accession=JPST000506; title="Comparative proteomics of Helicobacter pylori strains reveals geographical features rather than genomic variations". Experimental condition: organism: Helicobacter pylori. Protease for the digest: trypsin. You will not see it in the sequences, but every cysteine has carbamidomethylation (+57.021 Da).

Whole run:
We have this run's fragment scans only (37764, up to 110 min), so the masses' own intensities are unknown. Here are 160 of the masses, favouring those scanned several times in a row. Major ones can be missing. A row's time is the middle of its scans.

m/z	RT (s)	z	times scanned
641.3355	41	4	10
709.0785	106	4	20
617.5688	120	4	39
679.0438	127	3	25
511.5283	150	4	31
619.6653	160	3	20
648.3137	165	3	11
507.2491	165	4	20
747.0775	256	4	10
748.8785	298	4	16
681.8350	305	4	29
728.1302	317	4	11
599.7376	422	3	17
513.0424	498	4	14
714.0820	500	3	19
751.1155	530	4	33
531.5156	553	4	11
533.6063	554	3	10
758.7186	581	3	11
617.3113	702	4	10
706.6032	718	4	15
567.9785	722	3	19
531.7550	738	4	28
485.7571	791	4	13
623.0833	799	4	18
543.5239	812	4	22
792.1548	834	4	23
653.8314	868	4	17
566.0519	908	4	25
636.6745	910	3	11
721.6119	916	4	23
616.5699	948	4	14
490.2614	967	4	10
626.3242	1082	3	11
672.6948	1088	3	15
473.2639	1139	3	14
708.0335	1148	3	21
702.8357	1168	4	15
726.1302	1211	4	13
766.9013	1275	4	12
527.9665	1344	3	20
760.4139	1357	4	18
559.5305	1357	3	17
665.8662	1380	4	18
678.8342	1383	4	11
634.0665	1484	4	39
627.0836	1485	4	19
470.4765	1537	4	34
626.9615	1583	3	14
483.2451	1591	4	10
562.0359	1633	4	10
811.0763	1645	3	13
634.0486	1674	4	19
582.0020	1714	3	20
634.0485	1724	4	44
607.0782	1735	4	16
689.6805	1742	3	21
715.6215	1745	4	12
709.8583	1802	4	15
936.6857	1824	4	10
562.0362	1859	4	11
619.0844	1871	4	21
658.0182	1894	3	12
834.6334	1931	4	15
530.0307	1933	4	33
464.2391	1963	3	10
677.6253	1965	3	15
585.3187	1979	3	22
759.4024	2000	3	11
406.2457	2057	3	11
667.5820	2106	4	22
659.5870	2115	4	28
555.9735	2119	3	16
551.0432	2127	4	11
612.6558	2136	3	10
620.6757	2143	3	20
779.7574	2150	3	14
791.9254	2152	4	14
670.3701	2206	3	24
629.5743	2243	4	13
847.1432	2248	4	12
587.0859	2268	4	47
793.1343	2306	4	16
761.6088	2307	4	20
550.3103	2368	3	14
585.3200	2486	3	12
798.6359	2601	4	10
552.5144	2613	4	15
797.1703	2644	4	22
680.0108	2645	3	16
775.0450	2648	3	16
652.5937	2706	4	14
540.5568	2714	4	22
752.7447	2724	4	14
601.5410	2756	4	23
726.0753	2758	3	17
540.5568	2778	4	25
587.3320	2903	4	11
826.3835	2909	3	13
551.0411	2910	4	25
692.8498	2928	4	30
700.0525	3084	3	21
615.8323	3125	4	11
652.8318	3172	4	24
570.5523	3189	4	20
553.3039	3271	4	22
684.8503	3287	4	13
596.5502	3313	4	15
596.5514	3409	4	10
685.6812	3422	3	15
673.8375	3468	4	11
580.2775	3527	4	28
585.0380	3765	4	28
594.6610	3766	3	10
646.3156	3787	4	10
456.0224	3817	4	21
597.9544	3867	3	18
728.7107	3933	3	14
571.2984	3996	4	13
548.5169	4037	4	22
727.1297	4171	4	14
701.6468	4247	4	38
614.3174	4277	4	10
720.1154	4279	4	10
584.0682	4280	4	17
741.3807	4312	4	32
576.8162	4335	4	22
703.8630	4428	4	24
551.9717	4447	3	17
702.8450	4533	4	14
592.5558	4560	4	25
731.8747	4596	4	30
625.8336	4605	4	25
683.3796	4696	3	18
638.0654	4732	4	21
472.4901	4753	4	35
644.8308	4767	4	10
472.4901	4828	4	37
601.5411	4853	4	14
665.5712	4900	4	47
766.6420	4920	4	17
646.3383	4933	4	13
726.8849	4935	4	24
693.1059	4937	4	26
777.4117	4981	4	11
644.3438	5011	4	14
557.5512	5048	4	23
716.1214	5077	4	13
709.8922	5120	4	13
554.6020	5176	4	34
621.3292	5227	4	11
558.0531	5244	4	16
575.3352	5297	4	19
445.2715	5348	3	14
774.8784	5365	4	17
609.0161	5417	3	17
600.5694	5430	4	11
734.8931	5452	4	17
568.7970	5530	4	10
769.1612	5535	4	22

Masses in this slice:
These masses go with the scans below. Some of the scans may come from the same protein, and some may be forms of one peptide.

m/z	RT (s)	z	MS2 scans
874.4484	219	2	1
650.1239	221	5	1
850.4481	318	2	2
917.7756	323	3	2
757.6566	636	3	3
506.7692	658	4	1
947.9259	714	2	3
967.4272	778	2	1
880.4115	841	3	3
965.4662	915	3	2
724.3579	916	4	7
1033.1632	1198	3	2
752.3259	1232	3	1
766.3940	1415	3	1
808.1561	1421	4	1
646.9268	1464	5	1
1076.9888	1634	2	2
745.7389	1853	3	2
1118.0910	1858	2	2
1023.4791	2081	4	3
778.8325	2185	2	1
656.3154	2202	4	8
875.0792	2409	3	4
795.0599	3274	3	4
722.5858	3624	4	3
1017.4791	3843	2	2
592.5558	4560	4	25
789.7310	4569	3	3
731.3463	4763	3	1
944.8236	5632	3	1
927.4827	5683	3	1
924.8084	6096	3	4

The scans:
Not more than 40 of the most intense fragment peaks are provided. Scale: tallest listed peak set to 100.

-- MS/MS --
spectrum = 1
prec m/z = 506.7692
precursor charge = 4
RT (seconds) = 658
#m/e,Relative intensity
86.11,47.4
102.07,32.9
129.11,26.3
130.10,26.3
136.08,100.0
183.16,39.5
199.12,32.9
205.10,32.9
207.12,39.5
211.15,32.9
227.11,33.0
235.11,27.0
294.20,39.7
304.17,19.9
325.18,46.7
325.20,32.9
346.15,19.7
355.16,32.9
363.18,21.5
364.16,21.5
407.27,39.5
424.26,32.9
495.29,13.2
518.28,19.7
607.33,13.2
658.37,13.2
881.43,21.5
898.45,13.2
Peptide call: AYPLNVLEPEQYAELFK (0.90)
Annotated peaks: y5^2 = 304.17 | y3 = 407.27 | b6 = 658.37 | y7-17 = 881.43 | y7 = 898.45

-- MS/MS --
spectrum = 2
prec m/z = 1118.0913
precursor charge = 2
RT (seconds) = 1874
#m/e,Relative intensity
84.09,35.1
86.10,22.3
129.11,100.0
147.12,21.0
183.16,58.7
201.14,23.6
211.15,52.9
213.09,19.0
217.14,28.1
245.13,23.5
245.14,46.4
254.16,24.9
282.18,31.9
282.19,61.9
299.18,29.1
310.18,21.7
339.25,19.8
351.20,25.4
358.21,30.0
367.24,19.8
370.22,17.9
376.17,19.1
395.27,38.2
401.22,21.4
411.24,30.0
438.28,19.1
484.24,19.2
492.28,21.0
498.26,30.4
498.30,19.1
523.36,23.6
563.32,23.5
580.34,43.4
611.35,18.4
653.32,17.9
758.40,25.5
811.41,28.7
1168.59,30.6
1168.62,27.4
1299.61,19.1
Peptide call: DIKPLALNAMPFLGTLETYK (0.60)
Annotated peaks: y2 = 310.18 | y7 = 811.41 | y10 = 1168.62

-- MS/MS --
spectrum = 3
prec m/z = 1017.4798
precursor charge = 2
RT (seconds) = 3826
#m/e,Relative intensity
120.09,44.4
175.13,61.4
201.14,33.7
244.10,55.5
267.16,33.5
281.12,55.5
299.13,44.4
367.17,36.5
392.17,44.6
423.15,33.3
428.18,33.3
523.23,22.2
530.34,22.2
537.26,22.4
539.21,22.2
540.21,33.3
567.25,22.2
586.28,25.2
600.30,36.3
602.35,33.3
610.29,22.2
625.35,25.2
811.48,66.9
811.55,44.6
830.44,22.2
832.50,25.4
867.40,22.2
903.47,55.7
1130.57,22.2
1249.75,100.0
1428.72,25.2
Peptide call: unidentified

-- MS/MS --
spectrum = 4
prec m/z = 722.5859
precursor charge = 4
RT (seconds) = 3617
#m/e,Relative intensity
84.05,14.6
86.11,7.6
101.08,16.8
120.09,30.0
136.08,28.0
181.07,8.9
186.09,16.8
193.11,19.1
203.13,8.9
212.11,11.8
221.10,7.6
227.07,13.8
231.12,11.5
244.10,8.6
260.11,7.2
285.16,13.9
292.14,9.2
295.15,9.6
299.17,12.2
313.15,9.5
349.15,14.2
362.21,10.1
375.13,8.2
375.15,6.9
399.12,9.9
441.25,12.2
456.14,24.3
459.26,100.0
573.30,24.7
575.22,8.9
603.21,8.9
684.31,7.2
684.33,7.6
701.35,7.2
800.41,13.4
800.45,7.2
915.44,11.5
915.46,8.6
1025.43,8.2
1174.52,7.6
Peptide call: no reliable match

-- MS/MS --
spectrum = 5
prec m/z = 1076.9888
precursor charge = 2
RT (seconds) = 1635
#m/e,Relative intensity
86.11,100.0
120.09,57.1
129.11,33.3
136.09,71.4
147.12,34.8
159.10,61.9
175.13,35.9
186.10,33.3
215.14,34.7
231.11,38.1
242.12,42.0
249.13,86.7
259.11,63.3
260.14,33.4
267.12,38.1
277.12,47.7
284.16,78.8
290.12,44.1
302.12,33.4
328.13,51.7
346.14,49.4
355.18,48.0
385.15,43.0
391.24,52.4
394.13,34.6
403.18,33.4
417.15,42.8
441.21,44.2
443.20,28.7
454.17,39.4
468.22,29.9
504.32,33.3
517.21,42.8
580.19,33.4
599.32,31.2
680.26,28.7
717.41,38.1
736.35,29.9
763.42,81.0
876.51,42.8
Peptide call: EFSGNYDDWYIASTLMIK (0.60)
Annotated peaks: a2 = 249.13 | b2-18 = 259.11 | b2 = 277.12 | b3-18 = 346.14 | y3 = 391.24 | y4 = 504.32 | b5-18 = 517.21 | b6-18 = 680.26 | y8 = 876.51

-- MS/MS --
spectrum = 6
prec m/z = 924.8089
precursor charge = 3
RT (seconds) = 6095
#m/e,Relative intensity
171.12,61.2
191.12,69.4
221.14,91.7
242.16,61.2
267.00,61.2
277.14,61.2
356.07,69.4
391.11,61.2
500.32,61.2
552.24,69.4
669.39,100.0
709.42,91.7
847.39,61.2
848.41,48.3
Peptide call: FFEQM(ox)IEIFFSFLRIYQIQEK (0.60)
Annotated peaks: b2-18 = 277.14 | b4 = 552.24 | y10^2 = 669.39

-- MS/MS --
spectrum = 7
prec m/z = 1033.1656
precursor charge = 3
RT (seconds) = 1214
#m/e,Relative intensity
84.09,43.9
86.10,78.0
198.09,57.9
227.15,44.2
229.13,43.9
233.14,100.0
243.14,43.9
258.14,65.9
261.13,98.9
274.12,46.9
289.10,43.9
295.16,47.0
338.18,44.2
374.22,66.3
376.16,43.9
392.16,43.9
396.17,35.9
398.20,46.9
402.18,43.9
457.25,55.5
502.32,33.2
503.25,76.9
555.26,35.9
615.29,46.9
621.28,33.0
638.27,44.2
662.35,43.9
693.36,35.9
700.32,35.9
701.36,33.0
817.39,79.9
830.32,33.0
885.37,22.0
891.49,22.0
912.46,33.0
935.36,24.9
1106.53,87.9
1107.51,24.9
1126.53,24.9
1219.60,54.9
Peptide call: no peptide assigned

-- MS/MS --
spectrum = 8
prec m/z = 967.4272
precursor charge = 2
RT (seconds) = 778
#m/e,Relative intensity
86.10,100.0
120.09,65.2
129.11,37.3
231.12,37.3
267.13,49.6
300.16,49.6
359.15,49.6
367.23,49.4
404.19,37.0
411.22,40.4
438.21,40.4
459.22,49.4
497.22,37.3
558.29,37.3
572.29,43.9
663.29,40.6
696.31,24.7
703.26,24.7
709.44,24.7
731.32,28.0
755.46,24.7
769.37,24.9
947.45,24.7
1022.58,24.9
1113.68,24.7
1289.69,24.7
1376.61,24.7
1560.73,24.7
Peptide call: no reliable match

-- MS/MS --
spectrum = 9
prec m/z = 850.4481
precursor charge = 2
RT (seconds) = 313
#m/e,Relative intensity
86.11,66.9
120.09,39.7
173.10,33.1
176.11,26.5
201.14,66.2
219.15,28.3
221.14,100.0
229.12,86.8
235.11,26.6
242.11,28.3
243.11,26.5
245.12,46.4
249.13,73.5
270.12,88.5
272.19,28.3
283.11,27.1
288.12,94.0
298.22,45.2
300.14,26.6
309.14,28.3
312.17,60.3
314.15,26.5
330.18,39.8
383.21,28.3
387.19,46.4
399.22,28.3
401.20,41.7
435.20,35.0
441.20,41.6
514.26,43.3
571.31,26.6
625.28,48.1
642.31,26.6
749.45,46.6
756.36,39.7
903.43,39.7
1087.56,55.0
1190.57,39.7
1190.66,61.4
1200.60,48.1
Peptide call: IDTAVLALFNQGYFK (0.90)
Annotated peaks: b4 = 401.20 | y4 = 514.26 | y5 = 642.31 | y6 = 756.36 | y7 = 903.43 | y9 = 1087.56

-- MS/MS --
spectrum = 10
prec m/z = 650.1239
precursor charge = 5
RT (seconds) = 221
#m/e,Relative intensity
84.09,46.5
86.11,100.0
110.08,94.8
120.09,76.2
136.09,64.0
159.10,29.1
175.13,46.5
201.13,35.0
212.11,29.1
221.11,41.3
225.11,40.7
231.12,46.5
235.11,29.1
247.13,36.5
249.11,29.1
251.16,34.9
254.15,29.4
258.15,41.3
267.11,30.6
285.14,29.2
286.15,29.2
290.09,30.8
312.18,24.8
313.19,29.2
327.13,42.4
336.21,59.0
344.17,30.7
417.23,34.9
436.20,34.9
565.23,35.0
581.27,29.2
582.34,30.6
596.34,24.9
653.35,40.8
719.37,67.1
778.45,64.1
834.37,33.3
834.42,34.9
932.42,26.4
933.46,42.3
Peptide call: VVHLM(ox)GLMSDGGVHSHIEHFIALALECEK picked at isotope +1 (0.30); else VVHLMGLM(ox)SDGGVHSHIEHFIALALECEK picked at isotope +1 (0.05)
Annotated peaks under the best match: b3 = 336.21 | y4 = 565.23 | b6 = 653.35 | y8 = 933.46

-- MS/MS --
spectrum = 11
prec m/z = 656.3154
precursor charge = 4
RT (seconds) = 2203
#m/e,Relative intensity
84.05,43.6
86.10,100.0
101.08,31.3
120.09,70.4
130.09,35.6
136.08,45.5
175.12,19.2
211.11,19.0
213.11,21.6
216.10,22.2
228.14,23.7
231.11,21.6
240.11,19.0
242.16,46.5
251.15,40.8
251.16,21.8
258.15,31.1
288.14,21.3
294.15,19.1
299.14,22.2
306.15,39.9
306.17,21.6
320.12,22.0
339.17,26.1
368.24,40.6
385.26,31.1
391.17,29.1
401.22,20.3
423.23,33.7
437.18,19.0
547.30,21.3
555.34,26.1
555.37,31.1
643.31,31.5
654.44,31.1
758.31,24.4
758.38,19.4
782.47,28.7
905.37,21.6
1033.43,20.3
Peptide call: LQSAFLENLSQTEQQFDGYFEK (0.60)
Annotated peaks: y3 = 423.23 | b5 = 547.30 | y5 = 643.31

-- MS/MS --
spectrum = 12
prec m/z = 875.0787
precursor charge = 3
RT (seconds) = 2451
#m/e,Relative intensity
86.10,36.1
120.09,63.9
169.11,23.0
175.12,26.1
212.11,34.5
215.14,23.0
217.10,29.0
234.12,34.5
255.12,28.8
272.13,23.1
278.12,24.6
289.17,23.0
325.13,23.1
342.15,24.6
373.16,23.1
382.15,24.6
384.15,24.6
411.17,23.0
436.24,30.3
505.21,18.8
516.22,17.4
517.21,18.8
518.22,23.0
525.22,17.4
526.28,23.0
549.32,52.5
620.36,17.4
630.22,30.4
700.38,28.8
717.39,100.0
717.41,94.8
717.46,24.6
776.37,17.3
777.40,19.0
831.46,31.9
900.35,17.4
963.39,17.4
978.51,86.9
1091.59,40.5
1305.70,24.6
Peptide call: GSQNFMFGYGAGTDVLFNPAIFNR (0.90)
Annotated peaks: y1 = 175.12 | b3-18 = 255.12 | y2-17 = 272.13 | y2 = 289.17 | y3 = 436.24 | b5-18 = 516.22 | b5-17 = 517.21 | y4 = 549.32 | y5 = 620.36 | y6-17 = 700.38 | y6 = 717.41 | y7 = 831.46 | y8 = 978.51 | y11 = 1305.70

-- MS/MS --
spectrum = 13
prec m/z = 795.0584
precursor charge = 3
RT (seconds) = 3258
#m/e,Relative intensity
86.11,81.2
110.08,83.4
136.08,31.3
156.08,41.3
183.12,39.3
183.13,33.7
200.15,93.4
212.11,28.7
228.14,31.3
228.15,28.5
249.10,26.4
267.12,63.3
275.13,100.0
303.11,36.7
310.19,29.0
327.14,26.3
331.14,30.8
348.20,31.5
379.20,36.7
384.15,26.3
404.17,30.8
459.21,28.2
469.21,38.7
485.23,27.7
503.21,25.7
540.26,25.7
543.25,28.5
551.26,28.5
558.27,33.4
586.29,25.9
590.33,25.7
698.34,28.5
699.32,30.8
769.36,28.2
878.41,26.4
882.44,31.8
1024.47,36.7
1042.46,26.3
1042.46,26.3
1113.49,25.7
Peptide call: YASYQRGLNKFLASWGYACK (0.40)
Annotated peaks: b6 = 769.36

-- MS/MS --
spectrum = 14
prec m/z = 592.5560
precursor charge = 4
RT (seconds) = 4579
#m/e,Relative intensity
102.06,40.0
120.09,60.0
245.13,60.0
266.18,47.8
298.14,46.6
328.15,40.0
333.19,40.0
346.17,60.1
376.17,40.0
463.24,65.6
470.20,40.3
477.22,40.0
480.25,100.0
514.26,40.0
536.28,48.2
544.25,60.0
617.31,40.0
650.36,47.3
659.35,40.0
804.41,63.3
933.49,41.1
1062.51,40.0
Peptide call: TPFMLSVLLTSDEEGPGIFGTR (0.90)
Annotated peaks: y3 = 333.19 | b3 = 346.17 | b4 = 477.22 | y4 = 480.25 | y6 = 650.36 | y9 = 933.49 | y10 = 1062.51

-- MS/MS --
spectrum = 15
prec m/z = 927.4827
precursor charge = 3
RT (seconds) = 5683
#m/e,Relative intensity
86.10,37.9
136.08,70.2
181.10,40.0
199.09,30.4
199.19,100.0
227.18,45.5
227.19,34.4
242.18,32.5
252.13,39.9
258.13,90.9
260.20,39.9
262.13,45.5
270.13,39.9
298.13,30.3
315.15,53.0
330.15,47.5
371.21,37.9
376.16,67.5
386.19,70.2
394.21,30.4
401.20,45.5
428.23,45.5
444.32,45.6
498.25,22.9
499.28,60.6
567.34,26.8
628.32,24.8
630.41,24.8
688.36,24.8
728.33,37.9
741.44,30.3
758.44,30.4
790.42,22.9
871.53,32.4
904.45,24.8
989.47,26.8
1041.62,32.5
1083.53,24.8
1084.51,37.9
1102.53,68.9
Peptide call: LLEFNADTPTMLYETAVIQWALLK (0.90)
Annotated peaks: b2 = 227.18 | y2 = 260.20 | y6-17^2 = 371.21 | int. QWA = 386.19 | int. ETAV = 401.20 | int. IQW = 428.23 | y4 = 444.32 | b6 = 688.36 | y6-17 = 741.44 | y7 = 871.53 | b8 = 904.45 | b10-18 = 1084.51 | b10 = 1102.53

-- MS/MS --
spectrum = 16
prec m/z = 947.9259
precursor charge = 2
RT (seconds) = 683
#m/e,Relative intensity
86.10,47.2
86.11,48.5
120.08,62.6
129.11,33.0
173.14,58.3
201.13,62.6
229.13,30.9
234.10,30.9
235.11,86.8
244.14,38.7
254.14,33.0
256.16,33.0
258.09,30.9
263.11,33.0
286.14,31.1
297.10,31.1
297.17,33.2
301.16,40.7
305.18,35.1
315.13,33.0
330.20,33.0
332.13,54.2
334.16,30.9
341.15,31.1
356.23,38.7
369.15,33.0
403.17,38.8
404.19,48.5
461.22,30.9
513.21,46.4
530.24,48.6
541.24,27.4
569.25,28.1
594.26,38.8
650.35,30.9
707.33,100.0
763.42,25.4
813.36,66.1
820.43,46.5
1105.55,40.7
Peptide call: LDYAMLLTSDHGNCER (0.60)
Annotated peaks: imm. R = 129.11 | b5 = 594.26 | b6 = 707.33 | b7 = 820.43

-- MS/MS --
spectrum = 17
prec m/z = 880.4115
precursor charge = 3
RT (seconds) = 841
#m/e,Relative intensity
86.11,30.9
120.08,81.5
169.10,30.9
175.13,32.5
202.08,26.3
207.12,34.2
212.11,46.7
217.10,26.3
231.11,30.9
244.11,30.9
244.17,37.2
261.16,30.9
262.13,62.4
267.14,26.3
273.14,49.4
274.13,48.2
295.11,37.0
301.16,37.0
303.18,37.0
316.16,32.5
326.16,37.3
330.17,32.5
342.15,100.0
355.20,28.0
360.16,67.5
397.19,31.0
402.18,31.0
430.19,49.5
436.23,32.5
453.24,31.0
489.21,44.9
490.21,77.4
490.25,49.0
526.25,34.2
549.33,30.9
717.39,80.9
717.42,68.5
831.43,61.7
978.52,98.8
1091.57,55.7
Peptide call: GSQNFM(ox)FGYGAGTDVLFNPAIFNR (0.60)
Annotated peaks: y3 = 436.23 | y7 = 831.43 | y8 = 978.52

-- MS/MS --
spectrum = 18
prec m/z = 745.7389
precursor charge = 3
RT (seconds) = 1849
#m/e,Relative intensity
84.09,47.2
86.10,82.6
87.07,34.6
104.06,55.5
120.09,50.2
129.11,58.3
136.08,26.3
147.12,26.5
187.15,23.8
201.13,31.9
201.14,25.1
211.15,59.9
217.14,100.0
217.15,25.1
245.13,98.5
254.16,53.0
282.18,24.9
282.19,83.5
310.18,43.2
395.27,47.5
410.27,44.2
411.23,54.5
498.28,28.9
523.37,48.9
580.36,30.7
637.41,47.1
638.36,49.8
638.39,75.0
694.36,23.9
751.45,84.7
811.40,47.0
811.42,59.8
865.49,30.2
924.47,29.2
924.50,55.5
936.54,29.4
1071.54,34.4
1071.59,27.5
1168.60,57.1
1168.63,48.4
Peptide call: DIKPLALNAMPFLGTLETYK (0.90)
Annotated peaks: a2 = 201.13 | y2 = 310.18 | y3 = 411.23 | b6 = 638.39 | y7 = 811.42 | y8 = 924.50 | b9 = 936.54 | y9 = 1071.59 | y10 = 1168.63

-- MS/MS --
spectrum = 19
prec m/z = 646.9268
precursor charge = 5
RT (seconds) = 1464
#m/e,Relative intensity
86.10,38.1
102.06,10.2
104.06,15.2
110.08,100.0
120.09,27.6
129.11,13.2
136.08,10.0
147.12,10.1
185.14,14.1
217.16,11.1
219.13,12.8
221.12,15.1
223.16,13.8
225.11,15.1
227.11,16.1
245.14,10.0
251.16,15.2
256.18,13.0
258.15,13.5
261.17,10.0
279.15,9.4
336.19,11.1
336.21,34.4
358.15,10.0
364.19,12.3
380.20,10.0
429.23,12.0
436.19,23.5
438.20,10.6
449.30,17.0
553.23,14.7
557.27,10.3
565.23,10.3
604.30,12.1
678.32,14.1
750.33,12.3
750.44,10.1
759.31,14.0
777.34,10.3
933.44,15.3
Peptide call: VVHLMGLMSDGGVHSHIEHFIALALECEK picked at isotope +1 (0.60)
Annotated peaks: y3 = 436.19 | y4 = 565.23 | y5 = 678.32 | b7 = 750.44

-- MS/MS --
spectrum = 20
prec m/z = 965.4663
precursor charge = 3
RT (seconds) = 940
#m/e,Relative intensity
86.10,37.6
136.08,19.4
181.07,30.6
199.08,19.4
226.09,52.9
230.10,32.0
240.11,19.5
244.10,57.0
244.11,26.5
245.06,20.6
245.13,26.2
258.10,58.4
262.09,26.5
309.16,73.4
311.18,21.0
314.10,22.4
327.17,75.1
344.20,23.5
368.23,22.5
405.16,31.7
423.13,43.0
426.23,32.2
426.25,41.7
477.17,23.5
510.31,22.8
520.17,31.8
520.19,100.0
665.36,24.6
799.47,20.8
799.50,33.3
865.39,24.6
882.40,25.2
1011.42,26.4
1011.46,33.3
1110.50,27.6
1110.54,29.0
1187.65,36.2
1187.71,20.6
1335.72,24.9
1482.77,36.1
Peptide call: ENIPTQVVSAPCFDLLVEQDESYLK (0.60)
Annotated peaks: b2 = 244.10 | y7-17 = 865.39 | y7 = 882.40 | y8 = 1011.46 | y9 = 1110.54

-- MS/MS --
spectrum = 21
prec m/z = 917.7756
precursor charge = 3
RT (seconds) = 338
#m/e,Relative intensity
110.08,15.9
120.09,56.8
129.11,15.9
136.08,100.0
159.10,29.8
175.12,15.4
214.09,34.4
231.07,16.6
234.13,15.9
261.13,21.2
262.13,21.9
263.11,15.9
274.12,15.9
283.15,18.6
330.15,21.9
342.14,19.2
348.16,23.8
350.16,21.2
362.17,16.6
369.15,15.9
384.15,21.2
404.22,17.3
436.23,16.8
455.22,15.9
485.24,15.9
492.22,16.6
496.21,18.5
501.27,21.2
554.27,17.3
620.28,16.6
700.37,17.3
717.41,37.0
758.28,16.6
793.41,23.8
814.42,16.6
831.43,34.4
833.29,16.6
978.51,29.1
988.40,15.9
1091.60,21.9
Against scan 12, this peptide measures about 128.09 Da heavier. Recurring here: scan 12's y1, y3, y6 and y8.
Peptide call: KGSQNFMFGYGAGTDVLFNPAIFNR (0.60)
Annotated peaks: y1 = 175.12 | y3 = 436.23 | y6-17 = 700.37 | y6 = 717.41 | y7-17 = 814.42 | y8 = 978.51 | y9 = 1091.60

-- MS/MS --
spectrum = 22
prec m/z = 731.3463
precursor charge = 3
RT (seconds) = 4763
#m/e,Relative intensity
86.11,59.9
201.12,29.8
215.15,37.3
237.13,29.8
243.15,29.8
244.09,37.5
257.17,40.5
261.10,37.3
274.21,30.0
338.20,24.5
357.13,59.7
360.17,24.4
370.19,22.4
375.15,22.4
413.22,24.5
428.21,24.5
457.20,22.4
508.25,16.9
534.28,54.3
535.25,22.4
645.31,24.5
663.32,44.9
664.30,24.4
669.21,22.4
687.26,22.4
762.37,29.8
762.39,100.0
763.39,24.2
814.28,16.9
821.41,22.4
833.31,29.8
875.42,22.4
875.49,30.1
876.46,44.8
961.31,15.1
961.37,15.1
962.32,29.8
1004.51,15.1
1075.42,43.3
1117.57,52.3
Peptide call: QDMVDDQELLELVEMEVR picked at isotope +1 (0.70)
Annotated peaks: b2 = 244.09 | b3-18 = 357.13 | y4 = 534.28 | y5-18 = 645.31 | y5 = 663.32 | y6 = 762.39 | b8 = 961.37 | y8 = 1004.51 | y9 = 1117.57

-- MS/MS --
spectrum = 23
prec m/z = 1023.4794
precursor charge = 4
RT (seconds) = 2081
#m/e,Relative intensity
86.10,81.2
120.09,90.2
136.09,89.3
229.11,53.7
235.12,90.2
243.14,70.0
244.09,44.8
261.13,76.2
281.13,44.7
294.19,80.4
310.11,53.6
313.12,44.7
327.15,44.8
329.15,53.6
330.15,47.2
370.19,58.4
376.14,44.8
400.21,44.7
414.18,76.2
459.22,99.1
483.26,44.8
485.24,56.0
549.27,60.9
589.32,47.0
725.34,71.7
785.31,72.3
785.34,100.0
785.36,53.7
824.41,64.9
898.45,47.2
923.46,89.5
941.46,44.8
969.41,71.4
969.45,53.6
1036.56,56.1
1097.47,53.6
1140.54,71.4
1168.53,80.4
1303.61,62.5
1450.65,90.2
Peptide call: RMGNPNDLAGAAYFLCDETQSGWLTGQTIVVDGGTTFK (0.60)
Annotated peaks: y2 = 294.19 | b3-18 = 327.15 | b4 = 459.22 | b9^2 = 485.24 | b11^2 = 549.27 | y7 = 725.34 | b7 = 785.34 | y8 = 824.41 | a9 = 941.46 | b9 = 969.45 | y10 = 1036.56

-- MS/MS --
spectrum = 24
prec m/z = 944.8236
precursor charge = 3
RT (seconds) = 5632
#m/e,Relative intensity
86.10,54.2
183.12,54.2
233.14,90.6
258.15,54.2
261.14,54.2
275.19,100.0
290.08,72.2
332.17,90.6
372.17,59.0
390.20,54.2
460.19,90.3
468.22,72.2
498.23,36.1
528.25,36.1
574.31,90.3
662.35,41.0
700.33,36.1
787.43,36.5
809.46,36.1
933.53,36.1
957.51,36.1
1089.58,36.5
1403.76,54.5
Peptide call: GICEILGLEPYALANEGVFVLALDQK (0.30); else GICEILGLEPYALANEGVFVLAIDQK (0.30)
Annotated peaks under the best match: y3 = 390.20 | b4 = 460.19 | y8 = 933.53 | y13 = 1403.76

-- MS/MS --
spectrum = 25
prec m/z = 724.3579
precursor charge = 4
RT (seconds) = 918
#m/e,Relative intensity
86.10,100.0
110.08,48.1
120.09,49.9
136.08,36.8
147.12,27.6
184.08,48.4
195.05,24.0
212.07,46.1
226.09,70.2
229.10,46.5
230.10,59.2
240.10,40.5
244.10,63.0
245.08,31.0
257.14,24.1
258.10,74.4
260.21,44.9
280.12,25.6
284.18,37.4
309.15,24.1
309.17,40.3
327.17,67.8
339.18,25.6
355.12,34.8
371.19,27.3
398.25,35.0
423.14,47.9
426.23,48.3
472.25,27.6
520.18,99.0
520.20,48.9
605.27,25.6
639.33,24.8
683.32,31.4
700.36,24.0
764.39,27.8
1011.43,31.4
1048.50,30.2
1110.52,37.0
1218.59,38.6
Peptide call: ENIPTQVVSAPCFDLLVEQDESYLK (0.60)
Annotated peaks: imm. Y = 136.08 | b2-18 = 226.09 | b2 = 244.10 | y5 = 639.33 | b6 = 683.32 | b7-18 = 764.39 | y18-17^2 = 1048.50 | y9 = 1110.52

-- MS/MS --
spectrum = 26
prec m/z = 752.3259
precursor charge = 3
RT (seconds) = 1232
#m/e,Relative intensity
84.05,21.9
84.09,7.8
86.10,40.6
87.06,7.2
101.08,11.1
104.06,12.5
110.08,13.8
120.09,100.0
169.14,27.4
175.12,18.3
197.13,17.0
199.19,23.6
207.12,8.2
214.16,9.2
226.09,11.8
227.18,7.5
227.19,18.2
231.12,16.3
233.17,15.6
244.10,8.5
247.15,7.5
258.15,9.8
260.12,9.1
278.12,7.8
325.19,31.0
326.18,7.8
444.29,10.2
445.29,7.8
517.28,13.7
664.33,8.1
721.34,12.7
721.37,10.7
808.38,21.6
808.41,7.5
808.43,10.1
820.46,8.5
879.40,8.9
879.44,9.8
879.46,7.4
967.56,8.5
Peptide call: MQENYDAFFTEASGFLNDR (0.90)
Annotated peaks: y4 = 517.28 | y5 = 664.33 | y6 = 721.37 | y7 = 808.41 | y8 = 879.44

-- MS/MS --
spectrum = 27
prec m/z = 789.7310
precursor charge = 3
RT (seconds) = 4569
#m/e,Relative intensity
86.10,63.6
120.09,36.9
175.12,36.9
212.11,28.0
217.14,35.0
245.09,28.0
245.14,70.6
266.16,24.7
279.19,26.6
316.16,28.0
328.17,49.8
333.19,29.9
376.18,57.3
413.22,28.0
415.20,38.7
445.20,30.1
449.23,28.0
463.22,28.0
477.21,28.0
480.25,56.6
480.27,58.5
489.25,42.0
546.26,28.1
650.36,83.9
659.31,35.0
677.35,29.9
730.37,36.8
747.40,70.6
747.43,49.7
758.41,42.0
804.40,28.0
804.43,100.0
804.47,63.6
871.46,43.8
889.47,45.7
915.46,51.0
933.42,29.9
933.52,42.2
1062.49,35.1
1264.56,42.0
Same neutral mass as scan 14, in a different charge state and at about the same time. The peaks in common include that scan's y3, y4 and y6.
Peptide call: TPFMLSVLLTSDEEGPGIFGTR (0.90)
Annotated peaks: y3-17 = 316.16 | y3 = 333.19 | y4-17 = 463.22 | b4 = 477.21 | y4 = 480.25 | int. PFML = 489.25 | y6 = 650.36 | b6-18 = 659.31 | y7 = 747.43 | y8 = 804.43 | b8-18 = 871.46 | b8 = 889.47 | y9-18 = 915.46 | y12 = 1264.56

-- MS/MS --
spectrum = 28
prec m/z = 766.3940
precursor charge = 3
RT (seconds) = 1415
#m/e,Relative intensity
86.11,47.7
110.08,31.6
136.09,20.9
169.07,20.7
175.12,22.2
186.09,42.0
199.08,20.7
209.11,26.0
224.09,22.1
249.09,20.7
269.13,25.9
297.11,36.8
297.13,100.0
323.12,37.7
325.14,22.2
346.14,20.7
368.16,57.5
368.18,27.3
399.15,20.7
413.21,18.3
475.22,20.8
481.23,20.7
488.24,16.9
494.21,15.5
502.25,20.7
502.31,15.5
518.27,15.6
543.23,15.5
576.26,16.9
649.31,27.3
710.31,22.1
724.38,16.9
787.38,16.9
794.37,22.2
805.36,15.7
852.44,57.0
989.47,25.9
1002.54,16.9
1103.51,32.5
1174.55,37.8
Peptide call: (pyro)-QGQAIILSDTIANHGASLFAMR (0.30); else (pyro)-QGQAIIISDTIANHGASLFAMR (0.30)
Annotated peaks under the best match: b3 = 297.11 | b4 = 368.16 | b5 = 481.23 | y6 = 724.38 | y15-17^2 = 787.38 | y8 = 852.44 | y11 = 1174.55

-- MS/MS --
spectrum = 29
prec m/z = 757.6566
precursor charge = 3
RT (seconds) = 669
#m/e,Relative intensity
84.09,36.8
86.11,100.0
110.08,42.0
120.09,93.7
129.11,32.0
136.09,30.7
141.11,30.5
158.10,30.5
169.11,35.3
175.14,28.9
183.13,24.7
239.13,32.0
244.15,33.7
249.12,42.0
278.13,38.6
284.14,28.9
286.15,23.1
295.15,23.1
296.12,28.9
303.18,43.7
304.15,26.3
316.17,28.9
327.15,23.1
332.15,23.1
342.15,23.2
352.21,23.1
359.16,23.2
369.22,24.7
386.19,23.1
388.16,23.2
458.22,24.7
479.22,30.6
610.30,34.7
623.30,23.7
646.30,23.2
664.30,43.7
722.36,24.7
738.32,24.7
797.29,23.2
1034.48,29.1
Peptide call: M(ox)QENYDAFFTEASGFLNDR (0.60)
Annotated peaks: imm. R = 129.11 | b6 = 797.29

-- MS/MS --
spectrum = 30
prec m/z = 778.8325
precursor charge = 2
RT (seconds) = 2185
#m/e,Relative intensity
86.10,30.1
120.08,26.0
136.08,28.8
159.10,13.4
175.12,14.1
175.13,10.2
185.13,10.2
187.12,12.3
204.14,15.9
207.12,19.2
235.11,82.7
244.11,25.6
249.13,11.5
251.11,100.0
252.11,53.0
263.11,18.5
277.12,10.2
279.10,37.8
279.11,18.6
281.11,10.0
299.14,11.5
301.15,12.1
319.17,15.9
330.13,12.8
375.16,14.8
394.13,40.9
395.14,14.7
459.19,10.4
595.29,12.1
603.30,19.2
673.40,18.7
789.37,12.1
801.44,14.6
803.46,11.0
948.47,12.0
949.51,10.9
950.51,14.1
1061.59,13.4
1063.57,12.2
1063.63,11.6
Peptide call: DFMGWMWGLNDGK (0.90)
Annotated peaks: b2 = 263.11 | y3-18 = 301.15 | y3 = 319.17 | y6 = 603.30

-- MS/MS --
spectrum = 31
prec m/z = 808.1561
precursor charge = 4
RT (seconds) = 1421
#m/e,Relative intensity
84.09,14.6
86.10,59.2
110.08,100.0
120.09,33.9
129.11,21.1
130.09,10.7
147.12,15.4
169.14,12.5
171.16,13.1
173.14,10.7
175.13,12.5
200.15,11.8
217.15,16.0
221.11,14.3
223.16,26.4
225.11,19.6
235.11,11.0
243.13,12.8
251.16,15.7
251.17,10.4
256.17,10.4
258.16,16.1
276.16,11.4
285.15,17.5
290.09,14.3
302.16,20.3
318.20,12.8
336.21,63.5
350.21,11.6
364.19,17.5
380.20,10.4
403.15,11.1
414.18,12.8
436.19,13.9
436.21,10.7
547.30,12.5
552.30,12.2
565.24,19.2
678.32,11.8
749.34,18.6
Peptide call: VVHLMGLMSDGGVHSHIEHFIALALECEK (0.60)
Annotated peaks: y2 = 276.16 | b3 = 336.21 | y3 = 436.19 | y4 = 565.24 | y5 = 678.32

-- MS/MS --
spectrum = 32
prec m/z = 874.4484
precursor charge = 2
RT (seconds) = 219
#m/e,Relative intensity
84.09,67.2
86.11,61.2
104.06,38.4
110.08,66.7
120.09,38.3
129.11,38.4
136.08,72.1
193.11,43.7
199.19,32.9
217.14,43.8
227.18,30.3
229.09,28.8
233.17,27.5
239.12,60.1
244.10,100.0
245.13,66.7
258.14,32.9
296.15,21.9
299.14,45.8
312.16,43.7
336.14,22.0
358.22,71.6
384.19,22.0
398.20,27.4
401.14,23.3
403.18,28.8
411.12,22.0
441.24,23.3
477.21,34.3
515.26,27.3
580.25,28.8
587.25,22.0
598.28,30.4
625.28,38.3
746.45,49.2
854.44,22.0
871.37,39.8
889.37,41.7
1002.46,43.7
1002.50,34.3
Peptide call: GADMIHTYLPFLLEK (0.60)
Annotated peaks: y2-18 = 258.14 | b6 = 625.28 | y6 = 746.45 | b8-18 = 871.37 | b8 = 889.37 | b9 = 1002.46

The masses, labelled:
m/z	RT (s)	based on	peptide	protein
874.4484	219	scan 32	GADMIHTYLPFLLEK (uncertain)	Glycosyltransferase family 4 protein (A0ABD7CDQ9), if the peptide is right
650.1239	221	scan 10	VVHLM(ox)GLMSDGGVHSHIEHFIALALECEK picked at isotope +1 (only a guess)	gpmI, if the peptide is right
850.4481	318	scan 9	IDTAVLALFNQGYFK	bamA
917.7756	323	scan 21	KGSQNFMFGYGAGTDVLFNPAIFNR (uncertain)	Outer membrane protein HorB putative signal peptide (A0A377ISC8), if the peptide is right
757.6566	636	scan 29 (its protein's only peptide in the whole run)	M(ox)QENYDAFFTEASGFLNDR (uncertain)	D-lactate dehydrogenase (cytochrome) (A0ABD7CDB4), if the peptide is right (rests on one peptide)
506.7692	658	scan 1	AYPLNVLEPEQYAELFK	Enoyl-ACP reductase (A0A1Q4N084)
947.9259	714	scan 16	LDYAMLLTSDHGNCER (uncertain)	gpmI, if the peptide is right
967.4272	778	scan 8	unlabelled	-
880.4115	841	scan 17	GSQNFM(ox)FGYGAGTDVLFNPAIFNR (uncertain)	Outer membrane protein HorB putative signal peptide (A0A377ISC8), if the peptide is right
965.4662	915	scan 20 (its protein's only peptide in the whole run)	ENIPTQVVSAPCFDLLVEQDESYLK (uncertain)	tkt, if the peptide is right (rests on one peptide)
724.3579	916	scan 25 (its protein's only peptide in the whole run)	ENIPTQVVSAPCFDLLVEQDESYLK (uncertain)	tkt, if the peptide is right (rests on one peptide)
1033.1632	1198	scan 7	unlabelled	-
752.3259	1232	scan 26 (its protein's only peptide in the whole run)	MQENYDAFFTEASGFLNDR	D-lactate dehydrogenase (cytochrome) (A0ABD7CDB4) (rests on one peptide)
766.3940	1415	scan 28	(pyro)-QGQAIILSDTIANHGASLFAMR (only a guess)	Hydrogenase assembly protein HupF (A0A1A9H6L5), if the peptide is right
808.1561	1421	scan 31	VVHLMGLMSDGGVHSHIEHFIALALECEK (uncertain)	gpmI, if the peptide is right
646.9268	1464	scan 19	VVHLMGLMSDGGVHSHIEHFIALALECEK picked at isotope +1 (uncertain)	gpmI, if the peptide is right
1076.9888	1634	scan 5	EFSGNYDDWYIASTLMIK (uncertain)	Probable ATP-binding protein YbiT (A0AAE7TSG8), if the peptide is right
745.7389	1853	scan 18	DIKPLALNAMPFLGTLETYK	mnmA
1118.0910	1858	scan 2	DIKPLALNAMPFLGTLETYK (uncertain)	mnmA, if the peptide is right
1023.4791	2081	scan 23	RMGNPNDLAGAAYFLCDETQSGWLTGQTIVVDGGTTFK (uncertain)	Enoyl-ACP reductase (A0A1Q4N084), if the peptide is right
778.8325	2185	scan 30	DFMGWMWGLNDGK	bamA
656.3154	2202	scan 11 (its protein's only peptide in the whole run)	LQSAFLENLSQTEQQFDGYFEK (uncertain)	Uncharacterized protein (A0AAD1D9Q2), if the peptide is right (rests on one peptide)
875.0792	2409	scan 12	GSQNFMFGYGAGTDVLFNPAIFNR	Outer membrane protein HorB putative signal peptide (A0A377ISC8)
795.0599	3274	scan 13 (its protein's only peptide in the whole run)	YASYQRGLNKFLASWGYACK (only a guess)	McrBC restriction endonuclease system McrB subunit (A0ABD4B530), if the peptide is right (rests on one peptide)
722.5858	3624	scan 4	unlabelled	-
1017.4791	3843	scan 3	unlabelled	-
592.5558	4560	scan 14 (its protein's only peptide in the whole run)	TPFMLSVLLTSDEEGPGIFGTR	dapE (rests on one peptide)
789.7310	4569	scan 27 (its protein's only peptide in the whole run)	TPFMLSVLLTSDEEGPGIFGTR	dapE (rests on one peptide)
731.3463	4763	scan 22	QDMVDDQELLELVEMEVR picked at isotope +1 (uncertain)	tuf, if the peptide is right
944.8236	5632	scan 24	GICEILGLEPYALANEGVFVLALDQK (only a guess)	Hydrogenase assembly protein HupF (A0A1A9H6L5), if the peptide is right
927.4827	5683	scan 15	LLEFNADTPTMLYETAVIQWALLK	Glutathionylspermidine synthase (A0A2T6S605)
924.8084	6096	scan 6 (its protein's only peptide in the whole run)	FFEQM(ox)IEIFFSFLRIYQIQEK (uncertain)	Deacetylase sirtuin-type domain-containing protein (A0A1A9HC95), if the peptide is right (rests on one peptide)

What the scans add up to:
- Scans 9 and 30: 2 peptides of Outer membrane protein assembly factor BamA (bamA, O25369). These scans cover residues 105-119 and 247-259 of its 916 residues.